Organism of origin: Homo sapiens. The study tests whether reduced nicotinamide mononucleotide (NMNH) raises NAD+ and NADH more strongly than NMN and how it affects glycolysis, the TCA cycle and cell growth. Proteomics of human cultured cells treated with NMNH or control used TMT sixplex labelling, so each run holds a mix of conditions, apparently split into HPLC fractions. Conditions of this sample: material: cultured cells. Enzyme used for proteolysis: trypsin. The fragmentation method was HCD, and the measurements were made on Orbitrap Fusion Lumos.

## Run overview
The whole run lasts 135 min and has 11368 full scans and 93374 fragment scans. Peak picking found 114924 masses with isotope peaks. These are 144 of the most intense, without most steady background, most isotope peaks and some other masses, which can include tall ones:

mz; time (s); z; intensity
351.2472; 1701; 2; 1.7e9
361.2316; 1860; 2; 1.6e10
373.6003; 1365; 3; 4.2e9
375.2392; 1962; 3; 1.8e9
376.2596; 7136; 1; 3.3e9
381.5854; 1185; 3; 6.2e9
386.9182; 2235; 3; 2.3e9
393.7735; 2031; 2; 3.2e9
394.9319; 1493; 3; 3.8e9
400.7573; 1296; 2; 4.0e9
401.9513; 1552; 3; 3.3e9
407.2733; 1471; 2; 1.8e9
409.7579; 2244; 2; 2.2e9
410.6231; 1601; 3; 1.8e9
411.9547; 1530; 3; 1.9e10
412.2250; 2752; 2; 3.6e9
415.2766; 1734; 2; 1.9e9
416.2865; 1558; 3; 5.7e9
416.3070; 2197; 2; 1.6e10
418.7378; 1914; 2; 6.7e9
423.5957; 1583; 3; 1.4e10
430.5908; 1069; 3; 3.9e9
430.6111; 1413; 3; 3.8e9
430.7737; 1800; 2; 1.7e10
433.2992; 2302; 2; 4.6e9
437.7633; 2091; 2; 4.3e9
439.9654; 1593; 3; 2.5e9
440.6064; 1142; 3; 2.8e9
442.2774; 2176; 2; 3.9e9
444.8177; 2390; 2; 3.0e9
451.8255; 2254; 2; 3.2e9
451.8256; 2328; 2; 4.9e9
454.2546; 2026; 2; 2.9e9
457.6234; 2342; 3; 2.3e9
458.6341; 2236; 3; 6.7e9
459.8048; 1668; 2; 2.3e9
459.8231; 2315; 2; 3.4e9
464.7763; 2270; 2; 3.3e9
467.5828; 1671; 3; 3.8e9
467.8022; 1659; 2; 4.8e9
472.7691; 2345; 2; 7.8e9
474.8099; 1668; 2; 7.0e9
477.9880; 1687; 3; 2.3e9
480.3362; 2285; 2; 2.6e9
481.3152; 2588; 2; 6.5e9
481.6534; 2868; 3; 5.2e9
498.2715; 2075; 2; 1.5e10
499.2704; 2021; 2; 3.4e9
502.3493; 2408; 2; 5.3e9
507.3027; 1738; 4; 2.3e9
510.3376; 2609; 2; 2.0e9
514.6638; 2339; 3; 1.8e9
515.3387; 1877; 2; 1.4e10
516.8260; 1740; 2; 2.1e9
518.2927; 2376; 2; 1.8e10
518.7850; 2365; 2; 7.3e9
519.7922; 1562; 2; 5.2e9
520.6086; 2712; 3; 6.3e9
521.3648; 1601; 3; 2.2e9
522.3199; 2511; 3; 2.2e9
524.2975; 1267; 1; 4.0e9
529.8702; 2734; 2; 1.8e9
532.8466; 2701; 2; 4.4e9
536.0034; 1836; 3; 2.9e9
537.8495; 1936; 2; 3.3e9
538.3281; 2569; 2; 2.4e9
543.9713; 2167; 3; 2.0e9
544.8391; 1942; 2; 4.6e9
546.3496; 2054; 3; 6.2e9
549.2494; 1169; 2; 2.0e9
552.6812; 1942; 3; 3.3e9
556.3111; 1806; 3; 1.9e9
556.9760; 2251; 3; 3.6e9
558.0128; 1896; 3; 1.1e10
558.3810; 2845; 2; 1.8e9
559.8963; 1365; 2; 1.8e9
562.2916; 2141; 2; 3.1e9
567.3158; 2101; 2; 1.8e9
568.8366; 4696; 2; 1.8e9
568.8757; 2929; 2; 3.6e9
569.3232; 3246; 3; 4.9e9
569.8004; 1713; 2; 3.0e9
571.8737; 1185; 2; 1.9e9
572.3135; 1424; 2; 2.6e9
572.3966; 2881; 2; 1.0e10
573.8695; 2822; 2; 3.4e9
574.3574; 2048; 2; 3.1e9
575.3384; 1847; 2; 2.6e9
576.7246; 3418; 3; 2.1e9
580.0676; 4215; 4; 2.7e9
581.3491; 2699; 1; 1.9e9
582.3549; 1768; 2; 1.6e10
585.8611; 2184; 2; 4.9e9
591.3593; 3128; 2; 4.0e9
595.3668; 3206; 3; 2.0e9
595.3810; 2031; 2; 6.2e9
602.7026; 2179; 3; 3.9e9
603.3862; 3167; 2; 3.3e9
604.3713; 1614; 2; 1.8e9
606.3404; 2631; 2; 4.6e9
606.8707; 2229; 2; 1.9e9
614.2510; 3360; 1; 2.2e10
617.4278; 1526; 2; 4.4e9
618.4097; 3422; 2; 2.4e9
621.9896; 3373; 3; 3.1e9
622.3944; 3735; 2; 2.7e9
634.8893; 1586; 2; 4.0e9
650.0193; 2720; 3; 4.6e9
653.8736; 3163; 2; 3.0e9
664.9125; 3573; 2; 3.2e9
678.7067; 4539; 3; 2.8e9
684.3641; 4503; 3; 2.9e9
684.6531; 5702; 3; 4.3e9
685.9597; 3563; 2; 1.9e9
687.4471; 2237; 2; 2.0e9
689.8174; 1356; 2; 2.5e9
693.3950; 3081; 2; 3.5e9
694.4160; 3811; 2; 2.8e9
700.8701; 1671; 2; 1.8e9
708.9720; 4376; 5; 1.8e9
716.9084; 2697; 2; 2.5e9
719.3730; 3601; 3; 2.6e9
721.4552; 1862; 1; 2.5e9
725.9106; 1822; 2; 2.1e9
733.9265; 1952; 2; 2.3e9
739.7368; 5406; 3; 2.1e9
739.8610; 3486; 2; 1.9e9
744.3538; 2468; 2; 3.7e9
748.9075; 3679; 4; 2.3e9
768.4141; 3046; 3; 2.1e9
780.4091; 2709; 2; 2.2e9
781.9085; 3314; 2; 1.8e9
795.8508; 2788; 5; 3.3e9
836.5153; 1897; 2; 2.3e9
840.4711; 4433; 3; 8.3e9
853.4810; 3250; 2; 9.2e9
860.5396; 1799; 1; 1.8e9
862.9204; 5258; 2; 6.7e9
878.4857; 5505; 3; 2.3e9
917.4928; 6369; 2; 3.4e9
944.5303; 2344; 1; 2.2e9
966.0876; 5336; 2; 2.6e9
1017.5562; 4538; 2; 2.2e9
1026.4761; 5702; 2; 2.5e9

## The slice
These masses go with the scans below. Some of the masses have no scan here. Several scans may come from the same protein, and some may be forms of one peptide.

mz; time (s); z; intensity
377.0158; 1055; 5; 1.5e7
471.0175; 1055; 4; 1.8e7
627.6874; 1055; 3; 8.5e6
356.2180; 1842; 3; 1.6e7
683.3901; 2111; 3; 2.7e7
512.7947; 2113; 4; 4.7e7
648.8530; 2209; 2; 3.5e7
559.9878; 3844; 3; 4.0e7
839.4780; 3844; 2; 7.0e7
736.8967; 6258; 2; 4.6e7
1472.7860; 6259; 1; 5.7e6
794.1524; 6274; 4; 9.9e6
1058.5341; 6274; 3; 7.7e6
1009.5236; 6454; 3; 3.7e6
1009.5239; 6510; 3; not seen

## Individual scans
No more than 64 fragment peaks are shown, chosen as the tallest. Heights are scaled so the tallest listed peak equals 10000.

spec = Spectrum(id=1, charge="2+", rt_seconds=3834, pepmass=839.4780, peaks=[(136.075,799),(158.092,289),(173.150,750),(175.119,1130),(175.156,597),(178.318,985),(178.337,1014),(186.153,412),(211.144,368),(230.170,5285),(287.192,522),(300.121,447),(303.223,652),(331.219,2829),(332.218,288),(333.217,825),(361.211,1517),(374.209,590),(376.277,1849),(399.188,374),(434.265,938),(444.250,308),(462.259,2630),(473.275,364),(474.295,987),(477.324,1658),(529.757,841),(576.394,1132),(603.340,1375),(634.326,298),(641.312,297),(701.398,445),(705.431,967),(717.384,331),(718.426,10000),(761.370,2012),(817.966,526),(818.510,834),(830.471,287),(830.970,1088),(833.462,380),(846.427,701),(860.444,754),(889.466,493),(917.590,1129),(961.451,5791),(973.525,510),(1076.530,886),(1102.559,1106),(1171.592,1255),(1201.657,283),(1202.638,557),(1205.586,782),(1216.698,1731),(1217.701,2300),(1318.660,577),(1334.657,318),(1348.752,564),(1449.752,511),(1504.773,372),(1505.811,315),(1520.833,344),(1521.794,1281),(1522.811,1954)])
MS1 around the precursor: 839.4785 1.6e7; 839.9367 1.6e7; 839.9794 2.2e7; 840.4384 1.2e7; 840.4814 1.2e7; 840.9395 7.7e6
Peak identities:
* 376.277 = y1 +K(tmt)
* 477.324 = y2 +T
* 576.394 = y3 +V
* 705.431 = y4 +E
* 818.510 = y5 +L
* 917.590 = y6 +V
* 1216.698 = y9 +PSD
* 331.219 = b1 +(tmt)-T
* 462.259 = b2 +M
* 761.370 = b5 +PSD
* 860.444 = b6 +V
* 973.525 = b7 +L
* 1102.559 = b8 +E
* 444.250 = b2-H2O
* 303.223 = a1
* 434.265 = a2
* 830.471 = precursor-H2O++
* 830.970 = precursor-NH3++
* 300.121 = int. PSD
* 399.188 = int. PSDV
* 641.312 = int. PSDVLE
* 230.170 = whole tag
* 1217.701 = y9 iso1
Peptide call: (tmt)-TMPSDVLEVTK(tmt) (prob. 99%)

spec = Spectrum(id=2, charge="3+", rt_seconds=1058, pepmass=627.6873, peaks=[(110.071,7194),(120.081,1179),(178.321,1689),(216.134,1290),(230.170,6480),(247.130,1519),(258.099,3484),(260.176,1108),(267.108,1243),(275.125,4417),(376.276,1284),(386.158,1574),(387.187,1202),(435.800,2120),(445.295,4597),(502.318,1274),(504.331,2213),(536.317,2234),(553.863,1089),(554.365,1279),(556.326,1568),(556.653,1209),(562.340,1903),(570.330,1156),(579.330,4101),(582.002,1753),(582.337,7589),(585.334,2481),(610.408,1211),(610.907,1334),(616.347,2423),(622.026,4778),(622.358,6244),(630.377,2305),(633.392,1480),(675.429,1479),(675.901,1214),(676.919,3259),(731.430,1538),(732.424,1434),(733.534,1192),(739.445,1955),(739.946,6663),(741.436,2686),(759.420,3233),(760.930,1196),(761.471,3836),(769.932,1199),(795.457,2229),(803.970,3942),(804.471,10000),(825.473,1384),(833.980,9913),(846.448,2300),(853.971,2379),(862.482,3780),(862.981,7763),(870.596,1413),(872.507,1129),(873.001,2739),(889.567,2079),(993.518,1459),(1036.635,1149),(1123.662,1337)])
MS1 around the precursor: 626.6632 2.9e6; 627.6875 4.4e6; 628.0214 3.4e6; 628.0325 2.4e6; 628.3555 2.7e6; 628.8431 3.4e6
Peak identities:
* 376.276 = y1 +K(tmt)
* 733.534 = y2 +K(tmt)
* 870.596 = y3 +H
* 435.800 = y3++
* 504.331 = y4++ +H
* 553.863 = y5++ +V
* 610.408 = y6++ +I
* 739.445 = y8++ +EE
* 803.970 = y9++ +E
* 536.317 = y9+++
* 872.507 = y10++ +H
* 582.002 = y10+++
* 275.125 = b2 +HH
* 267.108 = b4++ +EE
* 795.457 = y9-NH3++
* 386.158 = b3-H2O
* 247.130 = a2
* 110.071 = imm H
* 230.170 = whole tag
* 554.365 = y5++ iso1
* 610.907 = y6++ iso1
Peptide call: HHEEEIVHHK(tmt)K(tmt) (prob. 99%)

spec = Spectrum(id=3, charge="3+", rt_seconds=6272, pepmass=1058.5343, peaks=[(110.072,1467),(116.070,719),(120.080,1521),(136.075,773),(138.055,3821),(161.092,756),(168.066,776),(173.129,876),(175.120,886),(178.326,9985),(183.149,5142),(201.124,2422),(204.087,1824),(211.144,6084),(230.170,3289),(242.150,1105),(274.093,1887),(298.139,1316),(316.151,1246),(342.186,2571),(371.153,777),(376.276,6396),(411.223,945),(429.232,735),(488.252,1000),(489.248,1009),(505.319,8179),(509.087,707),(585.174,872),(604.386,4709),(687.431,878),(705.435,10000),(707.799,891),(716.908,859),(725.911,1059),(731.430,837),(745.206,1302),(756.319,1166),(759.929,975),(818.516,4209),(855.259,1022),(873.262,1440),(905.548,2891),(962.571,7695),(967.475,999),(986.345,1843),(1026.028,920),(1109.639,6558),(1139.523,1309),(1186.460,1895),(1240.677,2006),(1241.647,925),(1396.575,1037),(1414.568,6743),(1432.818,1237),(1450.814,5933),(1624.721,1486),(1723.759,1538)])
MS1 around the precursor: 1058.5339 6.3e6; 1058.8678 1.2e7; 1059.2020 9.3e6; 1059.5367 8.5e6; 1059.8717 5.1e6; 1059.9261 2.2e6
Peak identities:
* 376.276 = y1 +K(tmt)
* 505.319 = y2 +E
* 604.386 = y3 +V
* 705.435 = y4 +T
* 818.516 = y5 +L
* 905.548 = y6 +S
* 962.571 = y7 +G
* 1109.639 = y8 +F
* 1240.677 = y9 +M
* 1450.814 = y11 +PL
* 725.911 = y11++
* 316.151 = b3 +DIS
* 429.232 = b4 +I
* 967.475 = b8
* 1139.523 = b10 +GD
* 1414.568 = b12 +C(cam)D
* 707.799 = b12++
* 756.319 = b13++ +P
* 1624.721 = b14 +L
* 1723.759 = b15 +V
* 687.431 = y4-H2O
* 1432.818 = y11-H2O
* 716.908 = y11-H2O++
* 298.139 = b3-H2O
* 411.223 = b4-H2O
* 1396.575 = b12-H2O
* 201.124 = a2
* 183.149 = int. PL-CO
* 211.144 = int. PL
* 242.150 = int. LQ
* 342.186 = int. PLM
* 110.072 = imm H
* 120.080 = imm F
* 230.170 = whole tag
Peptide call: DISILQC(cam)HGDC(cam)DPLVPLMFGSLTVEK(tmt) (prob. 99%)

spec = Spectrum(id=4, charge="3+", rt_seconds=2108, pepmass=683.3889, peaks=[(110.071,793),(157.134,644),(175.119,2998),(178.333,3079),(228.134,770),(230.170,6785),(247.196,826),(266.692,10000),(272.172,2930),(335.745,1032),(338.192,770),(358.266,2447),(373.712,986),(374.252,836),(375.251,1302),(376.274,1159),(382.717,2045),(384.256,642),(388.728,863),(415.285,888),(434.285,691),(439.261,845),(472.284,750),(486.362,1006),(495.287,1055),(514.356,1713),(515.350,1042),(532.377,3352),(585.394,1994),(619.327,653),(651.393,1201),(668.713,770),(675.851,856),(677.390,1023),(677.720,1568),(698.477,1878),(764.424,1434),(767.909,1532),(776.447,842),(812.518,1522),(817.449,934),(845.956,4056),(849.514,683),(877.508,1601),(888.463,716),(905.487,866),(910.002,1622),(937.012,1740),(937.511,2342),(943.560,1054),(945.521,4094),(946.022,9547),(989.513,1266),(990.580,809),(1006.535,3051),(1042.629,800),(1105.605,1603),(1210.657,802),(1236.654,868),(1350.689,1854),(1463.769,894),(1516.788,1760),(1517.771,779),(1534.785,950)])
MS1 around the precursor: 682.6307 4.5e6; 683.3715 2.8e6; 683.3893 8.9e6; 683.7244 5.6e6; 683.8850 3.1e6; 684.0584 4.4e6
Peak identities:
* 175.119 = y1 +R
* 532.377 = y2 +K(tmt)
* 266.692 = y2++
* 776.447 = y4 +ED
* 388.728 = y4++
* 905.487 = y5 +E
* 1006.535 = y6 +T
* 1105.605 = y7 +V
* 1236.654 = y8 +M
* 1350.689 = y9 +N
* 675.851 = y9++
* 1463.769 = y10 +I
* 767.909 = y11++ +A
* 817.449 = y12++ +V
* 845.956 = y13++ +G
* 358.266 = b1 +(tmt)-K
* 415.285 = b2 +G
* 514.356 = b3 +V
* 585.394 = b4 +A
* 698.477 = b5 +I
* 812.518 = b6 +N
* 943.560 = b7 +M
* 472.284 = b7++
* 1042.629 = b8 +V
* 1516.788 = b12
* 515.350 = y2-NH3
* 888.463 = y5-NH3
* 989.513 = y6-NH3
* 1517.771 = y11-NH3
* 486.362 = a3
* 677.390 = precursor-H2O+++
* 677.720 = precursor-NH3+++
* 228.134 = int. IN
* 230.170 = whole tag
Peptide call: (tmt)-KGVAINMVTEEDK(tmt)R (prob. 55%); alternatively K(tmt)GVAINMVTEEDK(tmt)R (prob. 40%)
The peaks do not settle the modification site.

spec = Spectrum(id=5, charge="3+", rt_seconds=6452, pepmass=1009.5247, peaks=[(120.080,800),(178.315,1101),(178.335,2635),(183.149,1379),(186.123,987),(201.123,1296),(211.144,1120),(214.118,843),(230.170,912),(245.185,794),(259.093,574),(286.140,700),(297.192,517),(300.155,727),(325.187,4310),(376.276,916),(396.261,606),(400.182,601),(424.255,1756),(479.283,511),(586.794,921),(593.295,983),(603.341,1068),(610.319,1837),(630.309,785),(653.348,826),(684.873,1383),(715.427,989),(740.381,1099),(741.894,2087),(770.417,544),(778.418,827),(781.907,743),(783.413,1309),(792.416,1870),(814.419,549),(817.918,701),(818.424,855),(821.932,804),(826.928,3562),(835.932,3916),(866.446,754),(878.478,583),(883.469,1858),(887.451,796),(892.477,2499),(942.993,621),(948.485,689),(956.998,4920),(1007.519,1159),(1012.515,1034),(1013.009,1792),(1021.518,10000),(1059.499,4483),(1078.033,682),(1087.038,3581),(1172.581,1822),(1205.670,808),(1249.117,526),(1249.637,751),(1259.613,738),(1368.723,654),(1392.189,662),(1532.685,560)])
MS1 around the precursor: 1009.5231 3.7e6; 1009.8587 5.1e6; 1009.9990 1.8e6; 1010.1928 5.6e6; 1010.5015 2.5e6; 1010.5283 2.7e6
Peak identities:
* 245.185 = y2 +LI
* 715.427 = b4
* 479.283 = b6++ +IE
* 1205.670 = b8 +TF
* 603.341 = b8++
* 684.873 = b9++ +Y
* 741.894 = b10++ +N
* 792.416 = b11++ +T
* 835.932 = b12++ +S
* 892.477 = b13++ +I
* 956.998 = b14++ +E
* 1021.518 = b15++ +E
* 1087.038 = b16++ +M
* 1249.117 = b19++ +PLN
* 783.413 = b11-H2O++
* 826.928 = b12-H2O++
* 883.469 = b13-H2O++
* 948.485 = b14-NH3++
* 1012.515 = b15-H2O++
* 1013.009 = b15-NH3++
* 1078.033 = b16-H2O++
* 183.149 = int. PL-CO
* 186.123 = int. NV-CO
* 201.123 = int. SI
* 211.144 = int. PL
* 214.118 = int. NV
* 259.093 = int. EE
* 286.140 = int. VAD
* 300.155 = int. ADL
* 325.187 = int. PLN
* 400.182 = int. NVAD
* 424.255 = int. PLNV
* 610.319 = int. PLNVAD
* 120.080 = imm F
* 230.170 = whole tag
Peptide call: (tmt)-TLRDIETFYNTSIEEMPLNVADLI (prob. 99%)

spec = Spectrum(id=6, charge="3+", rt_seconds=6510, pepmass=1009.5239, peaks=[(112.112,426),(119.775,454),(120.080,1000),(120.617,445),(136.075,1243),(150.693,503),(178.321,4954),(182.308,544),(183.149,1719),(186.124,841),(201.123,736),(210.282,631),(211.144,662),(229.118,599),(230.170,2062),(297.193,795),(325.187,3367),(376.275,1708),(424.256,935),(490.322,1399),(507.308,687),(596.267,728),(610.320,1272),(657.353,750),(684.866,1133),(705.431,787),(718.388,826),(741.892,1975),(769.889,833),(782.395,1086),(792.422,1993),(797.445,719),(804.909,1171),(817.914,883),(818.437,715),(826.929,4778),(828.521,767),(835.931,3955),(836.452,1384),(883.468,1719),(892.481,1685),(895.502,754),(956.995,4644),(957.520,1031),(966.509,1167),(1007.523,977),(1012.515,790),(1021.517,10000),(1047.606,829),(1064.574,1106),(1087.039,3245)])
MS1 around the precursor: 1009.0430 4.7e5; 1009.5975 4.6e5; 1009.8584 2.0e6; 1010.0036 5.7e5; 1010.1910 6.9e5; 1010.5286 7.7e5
Same precursor as scan 5. The peaks in common include that scan's b9++, b10++, b11++, b12++, b13++, b14++, b15++ and b16++.
Peak identities:
* 828.521 = b5
* 684.866 = b9++
* 741.892 = b10++ +N
* 792.422 = b11++ +T
* 835.931 = b12++ +S
* 892.481 = b13++ +I
* 956.995 = b14++ +E
* 1021.517 = b15++ +E
* 1087.039 = b16++ +M
* 826.929 = b12-H2O++
* 883.468 = b13-H2O++
* 1012.515 = b15-H2O++
* 183.149 = int. PL-CO
* 201.123 = int. SI
* 211.144 = int. PL
* 229.118 = int. DI
* 325.187 = int. PLN
* 424.256 = int. PLNV
* 610.320 = int. PLNVAD
* 120.080 = imm F
* 136.075 = imm Y
* 230.170 = whole tag
Peptide call: (tmt)-TLRDIETFYNTSIEEMPLNVADLI (prob. 90%)

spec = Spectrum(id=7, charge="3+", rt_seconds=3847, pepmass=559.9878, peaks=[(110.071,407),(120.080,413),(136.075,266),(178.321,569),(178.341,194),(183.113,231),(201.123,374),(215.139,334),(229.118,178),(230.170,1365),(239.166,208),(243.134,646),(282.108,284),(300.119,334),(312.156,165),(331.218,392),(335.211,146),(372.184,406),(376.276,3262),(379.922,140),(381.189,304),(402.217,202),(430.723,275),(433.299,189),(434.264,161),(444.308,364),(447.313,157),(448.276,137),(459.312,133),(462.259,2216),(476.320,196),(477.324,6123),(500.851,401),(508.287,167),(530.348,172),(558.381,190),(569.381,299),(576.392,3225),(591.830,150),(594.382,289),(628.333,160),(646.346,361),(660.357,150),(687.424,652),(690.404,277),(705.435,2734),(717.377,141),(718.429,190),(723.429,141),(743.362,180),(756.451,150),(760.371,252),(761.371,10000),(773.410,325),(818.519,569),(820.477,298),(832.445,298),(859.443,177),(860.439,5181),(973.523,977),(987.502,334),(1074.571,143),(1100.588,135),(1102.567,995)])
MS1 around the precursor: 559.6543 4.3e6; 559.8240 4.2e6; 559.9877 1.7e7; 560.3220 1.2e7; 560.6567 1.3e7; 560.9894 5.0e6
Same neutral mass as scan 1, in a different charge state and at about the same time. Recurring here: scan 1's b6, b7, b8, y1, y2, y3, y4 and y5.
Peak identities:
* 376.276 = y1 +K(tmt)
* 477.324 = y2 +T
* 239.166 = y2++
* 576.392 = y3 +V
* 705.435 = y4 +E
* 818.519 = y5 +L
* 331.218 = b1 +(tmt)-T
* 462.259 = b2 +M
* 646.346 = b4 +PS
* 761.371 = b5 +D
* 860.439 = b6 +V
* 973.523 = b7 +L
* 1102.567 = b8 +E
* 459.312 = y2-H2O
* 558.381 = y3-H2O
* 687.424 = y4-H2O
* 628.333 = b4-H2O
* 743.362 = b5-H2O
* 434.264 = a2
* 832.445 = a6
* 1074.571 = a8
* 183.113 = int. VT-H2O
* 201.123 = int. VT
* 215.139 = int. LE-CO
* 229.118 = int. EV
* 243.134 = int. LE
* 282.108 = int. PSD-H2O
* 300.119 = int. PSD
* 230.170 = whole tag
Peptide call: (tmt)-TMPSDVLEVTK(tmt) (prob. 99%)

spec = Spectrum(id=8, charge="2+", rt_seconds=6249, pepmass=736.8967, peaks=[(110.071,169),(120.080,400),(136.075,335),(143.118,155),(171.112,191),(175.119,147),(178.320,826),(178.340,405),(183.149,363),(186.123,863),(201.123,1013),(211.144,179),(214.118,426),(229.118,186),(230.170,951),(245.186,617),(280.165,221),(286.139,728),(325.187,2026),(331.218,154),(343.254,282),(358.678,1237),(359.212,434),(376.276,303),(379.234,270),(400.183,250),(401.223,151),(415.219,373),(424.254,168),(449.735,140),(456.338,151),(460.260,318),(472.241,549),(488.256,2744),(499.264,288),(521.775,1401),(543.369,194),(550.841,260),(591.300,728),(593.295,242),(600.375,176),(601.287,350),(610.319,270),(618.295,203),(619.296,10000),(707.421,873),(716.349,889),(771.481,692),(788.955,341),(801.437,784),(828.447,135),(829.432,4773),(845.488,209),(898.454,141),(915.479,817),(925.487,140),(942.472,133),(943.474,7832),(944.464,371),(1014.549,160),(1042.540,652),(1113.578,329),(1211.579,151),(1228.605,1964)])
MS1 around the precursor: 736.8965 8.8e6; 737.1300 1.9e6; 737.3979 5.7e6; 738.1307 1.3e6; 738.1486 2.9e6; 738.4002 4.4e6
Peak identities:
* 245.186 = y2 +LI
* 359.212 = b1 +(tmt)-E
* 488.256 = b2 +E
* 619.296 = b3 +M
* 716.349 = b4 +P
* 829.432 = b5 +L
* 943.474 = b6 +N
* 1042.540 = b7 +V
* 1113.578 = b8 +A
* 1228.605 = b9 +D
* 601.287 = b3-H2O
* 1211.579 = b9-NH3
* 331.218 = a1
* 460.260 = a2
* 591.300 = a3
* 801.437 = a5
* 915.479 = a6
* 1014.549 = a7
* 143.118 = int. VA-CO
* 171.112 = int. VA
* 183.149 = int. PL-CO
* 186.123 = int. NV-CO
* 201.123 = int. DL-CO
* 211.144 = int. PL
* 214.118 = int. NV
* 229.118 = int. DL
* 286.139 = int. VAD
* 325.187 = int. PLN
* 400.183 = int. NVAD
* 424.254 = int. PLNV
* 610.319 = int. PLNVAD
* 230.170 = whole tag
Peptide call: (tmt)-EEMPLNVADLI (prob. 99%)

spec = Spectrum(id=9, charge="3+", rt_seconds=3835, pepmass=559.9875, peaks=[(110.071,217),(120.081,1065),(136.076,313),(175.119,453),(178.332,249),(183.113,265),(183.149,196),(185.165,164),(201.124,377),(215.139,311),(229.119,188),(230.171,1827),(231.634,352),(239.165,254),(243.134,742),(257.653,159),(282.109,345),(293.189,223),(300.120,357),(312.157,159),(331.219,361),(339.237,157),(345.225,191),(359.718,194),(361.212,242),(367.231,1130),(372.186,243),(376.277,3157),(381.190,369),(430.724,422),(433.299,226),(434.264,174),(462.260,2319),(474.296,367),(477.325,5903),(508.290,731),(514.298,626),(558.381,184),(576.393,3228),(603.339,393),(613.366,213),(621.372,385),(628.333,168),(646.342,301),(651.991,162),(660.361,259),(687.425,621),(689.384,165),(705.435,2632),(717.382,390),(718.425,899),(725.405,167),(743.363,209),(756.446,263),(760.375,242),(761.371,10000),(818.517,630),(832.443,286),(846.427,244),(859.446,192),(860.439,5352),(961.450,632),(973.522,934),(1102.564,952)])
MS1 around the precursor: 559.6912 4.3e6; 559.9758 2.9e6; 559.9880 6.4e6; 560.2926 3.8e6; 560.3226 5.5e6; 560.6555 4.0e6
Same neutral mass as scan 1, at another charge and at about the same time. Recurring here: scan 1's b6, b7, b8, y1, y2, y3, y4 and y5.
Peak identities:
* 376.277 = y1 +K(tmt)
* 477.325 = y2 +T
* 239.165 = y2++
* 576.393 = y3 +V
* 705.435 = y4 +E
* 818.517 = y5 +L
* 331.219 = b1 +(tmt)-T
* 462.260 = b2 +M
* 646.342 = b4 +PS
* 761.371 = b5 +D
* 860.439 = b6 +V
* 973.522 = b7 +L
* 1102.564 = b8 +E
* 558.381 = y3-H2O
* 687.425 = y4-H2O
* 628.333 = b4-H2O
* 743.363 = b5-H2O
* 434.264 = a2
* 832.443 = a6
* 183.113 = int. VT-H2O
* 201.124 = int. VT
* 215.139 = int. LE-CO
* 229.119 = int. EV
* 243.134 = int. LE
* 282.109 = int. PSD-H2O
* 300.120 = int. PSD
* 230.171 = whole tag
Peptide call: (tmt)-TMPSDVLEVTK(tmt) (prob. 99%)

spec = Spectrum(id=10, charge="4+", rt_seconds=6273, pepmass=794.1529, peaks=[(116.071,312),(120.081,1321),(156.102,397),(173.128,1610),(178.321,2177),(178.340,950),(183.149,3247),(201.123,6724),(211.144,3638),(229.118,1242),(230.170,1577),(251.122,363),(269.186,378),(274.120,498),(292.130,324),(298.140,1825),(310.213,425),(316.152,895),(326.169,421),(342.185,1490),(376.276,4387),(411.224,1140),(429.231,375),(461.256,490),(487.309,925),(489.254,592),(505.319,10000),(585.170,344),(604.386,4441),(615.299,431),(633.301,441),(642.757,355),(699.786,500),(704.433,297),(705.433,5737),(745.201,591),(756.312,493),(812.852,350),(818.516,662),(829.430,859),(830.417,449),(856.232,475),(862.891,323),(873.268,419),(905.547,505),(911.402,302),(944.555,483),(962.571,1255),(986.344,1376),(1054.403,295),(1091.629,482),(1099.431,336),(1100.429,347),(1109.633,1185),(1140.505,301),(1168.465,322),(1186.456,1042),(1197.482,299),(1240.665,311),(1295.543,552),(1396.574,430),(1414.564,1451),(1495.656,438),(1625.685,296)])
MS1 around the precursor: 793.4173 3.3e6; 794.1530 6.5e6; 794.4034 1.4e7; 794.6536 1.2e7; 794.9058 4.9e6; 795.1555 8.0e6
The same neutral mass as scan 3, in a different charge state and at about the same time. Shared peaks include scan 3's y2, y3, y4, y5, y6, y7, y8 and y9.
Peak identities:
* 376.276 = y1 +K(tmt)
* 505.319 = y2 +E
* 604.386 = y3 +V
* 705.433 = y4 +T
* 818.516 = y5 +L
* 905.547 = y6 +S
* 962.571 = y7 +G
* 1109.633 = y8 +F
* 1240.665 = y9 +M
* 229.118 = b2 +DI
* 316.152 = b3 +S
* 429.231 = b4 +I
* 830.417 = b7 +LQC(cam)
* 1414.564 = b12
* 756.312 = b13++ +P
* 812.852 = b14++ +L
* 487.309 = y2-H2O
* 944.555 = y7-H2O
* 1091.629 = y8-H2O
* 298.140 = b3-H2O
* 411.224 = b4-H2O
* 1396.574 = b12-H2O
* 201.123 = a2
* 183.149 = int. PL-CO
* 211.144 = int. PL
* 274.120 = int. FGS-H2O
* 292.130 = int. FGS
* 310.213 = int. PLV
* 326.169 = int. DPL
* 342.185 = int. PLM
* 489.254 = int. PLMF
* 633.301 = int. PLMFGS
* 120.081 = imm F
* 230.170 = whole tag
Peptide call: DISILQC(cam)HGDC(cam)DPLVPLMFGSLTVEK(tmt) (prob. 99%)

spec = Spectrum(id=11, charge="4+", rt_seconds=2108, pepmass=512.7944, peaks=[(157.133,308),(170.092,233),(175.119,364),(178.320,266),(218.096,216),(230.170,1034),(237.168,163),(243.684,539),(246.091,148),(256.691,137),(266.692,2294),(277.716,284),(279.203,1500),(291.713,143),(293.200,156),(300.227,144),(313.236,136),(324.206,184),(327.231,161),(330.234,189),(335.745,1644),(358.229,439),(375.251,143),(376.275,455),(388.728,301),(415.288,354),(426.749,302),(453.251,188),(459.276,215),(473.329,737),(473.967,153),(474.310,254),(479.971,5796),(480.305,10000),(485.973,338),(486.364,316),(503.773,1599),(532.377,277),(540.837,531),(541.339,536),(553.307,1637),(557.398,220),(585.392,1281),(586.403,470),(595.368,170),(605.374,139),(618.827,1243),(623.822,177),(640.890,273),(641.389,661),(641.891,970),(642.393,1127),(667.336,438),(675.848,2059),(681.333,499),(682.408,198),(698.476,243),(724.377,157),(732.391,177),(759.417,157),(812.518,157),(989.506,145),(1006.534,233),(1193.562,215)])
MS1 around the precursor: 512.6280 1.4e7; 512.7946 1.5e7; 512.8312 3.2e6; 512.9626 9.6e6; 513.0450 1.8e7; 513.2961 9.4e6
Peak identities:
* 175.119 = y1 +R
* 532.377 = y2 +K(tmt)
* 266.692 = y2++
* 324.206 = y3++ +D
* 388.728 = y4++ +E
* 453.251 = y5++ +E
* 1006.534 = y6 +T
* 503.773 = y6++
* 553.307 = y7++ +V
* 618.827 = y8++ +M
* 675.848 = y9++ +N
* 732.391 = y10++ +I
* 415.288 = b2 +K(tmt)G
* 585.392 = b4 +VA
* 293.200 = b4++
* 698.476 = b5 +I
* 812.518 = b6 +N
* 759.417 = y4-NH3
* 989.506 = y6-NH3
* 667.336 = y9-NH3++
* 486.364 = a3
* 557.398 = a4
* 230.170 = whole tag
Peptide call: K(tmt)GVAINMVTEEDK(tmt)R (prob. 98%)

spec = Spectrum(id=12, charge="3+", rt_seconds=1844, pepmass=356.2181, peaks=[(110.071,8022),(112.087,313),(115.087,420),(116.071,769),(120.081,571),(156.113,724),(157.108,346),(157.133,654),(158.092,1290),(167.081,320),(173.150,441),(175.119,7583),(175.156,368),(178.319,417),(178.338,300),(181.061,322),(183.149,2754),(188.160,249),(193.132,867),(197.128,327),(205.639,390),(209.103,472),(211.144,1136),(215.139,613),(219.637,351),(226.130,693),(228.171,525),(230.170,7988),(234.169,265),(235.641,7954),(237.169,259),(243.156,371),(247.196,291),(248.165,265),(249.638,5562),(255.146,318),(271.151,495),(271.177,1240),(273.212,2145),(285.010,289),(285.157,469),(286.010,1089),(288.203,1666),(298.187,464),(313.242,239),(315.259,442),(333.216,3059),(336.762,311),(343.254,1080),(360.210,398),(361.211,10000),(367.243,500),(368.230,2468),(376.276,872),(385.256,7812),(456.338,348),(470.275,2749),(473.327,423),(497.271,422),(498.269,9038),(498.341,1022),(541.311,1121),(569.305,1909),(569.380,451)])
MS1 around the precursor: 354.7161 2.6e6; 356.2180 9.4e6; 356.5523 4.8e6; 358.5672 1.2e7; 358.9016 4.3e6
Peak identities:
* 175.119 = y1 +R
* 288.203 = y2 +L
* 385.256 = y3 +P
* 193.132 = y3++
* 498.341 = y4 +I
* 569.380 = y5 +A
* 361.211 = b1 +(tmt)-M
* 498.269 = b2 +H
* 249.638 = b2++
* 569.305 = b3 +A
* 285.157 = b3++
* 157.108 = y1-H2O
* 158.092 = y1-NH3
* 271.177 = y2-NH3
* 367.243 = y3-H2O
* 368.230 = y3-NH3
* 333.216 = a1
* 470.275 = a2
* 541.311 = a3
* 183.149 = int. IP-CO
* 209.103 = int. HA
* 211.144 = int. IP
* 110.071 = imm H
* 112.087 = imm R-NH3
* 230.170 = whole tag
Peptide call: (tmt)-MHAIPLR (prob. 99%)

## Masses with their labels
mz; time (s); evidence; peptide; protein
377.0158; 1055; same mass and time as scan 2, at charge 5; HHEEEIVHHK(tmt)K(tmt); ATP5IF1
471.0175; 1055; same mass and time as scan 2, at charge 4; HHEEEIVHHK(tmt)K(tmt); ATP5IF1
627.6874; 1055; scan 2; HHEEEIVHHK(tmt)K(tmt); ATP5IF1
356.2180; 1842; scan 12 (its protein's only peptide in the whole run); (tmt)-MHAIPLR; GNB4 (rests on one peptide)
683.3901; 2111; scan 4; (tmt)-KGVAINMVTEEDK(tmt)R (site uncertain); EIF4A1
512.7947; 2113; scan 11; K(tmt)GVAINMVTEEDK(tmt)R; EIF4A1
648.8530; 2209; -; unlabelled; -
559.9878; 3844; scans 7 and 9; (tmt)-TMPSDVLEVTK(tmt); EIF4A1
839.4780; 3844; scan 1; (tmt)-TMPSDVLEVTK(tmt); EIF4A1
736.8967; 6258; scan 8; (tmt)-EEMPLNVADLI; EIF4A1
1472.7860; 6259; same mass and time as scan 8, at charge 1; (tmt)-EEMPLNVADLI; EIF4A1
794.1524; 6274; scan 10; DISILQC(cam)HGDC(cam)DPLVPLMFGSLTVEK(tmt); LYPLA1
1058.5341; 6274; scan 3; DISILQC(cam)HGDC(cam)DPLVPLMFGSLTVEK(tmt); LYPLA1
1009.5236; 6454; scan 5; (tmt)-TLRDIETFYNTSIEEMPLNVADLI; EIF4A1
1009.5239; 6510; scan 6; (tmt)-TLRDIETFYNTSIEEMPLNVADLI; EIF4A1

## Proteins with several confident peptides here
- Scans 1, 4, 5, 6, 7, 8, 9 and 11: 4 peptides of Eukaryotic initiation factor 4A-I (EIF4A1, P60842). These scans cover residues 215-225 and 369-406 of its 406 residues.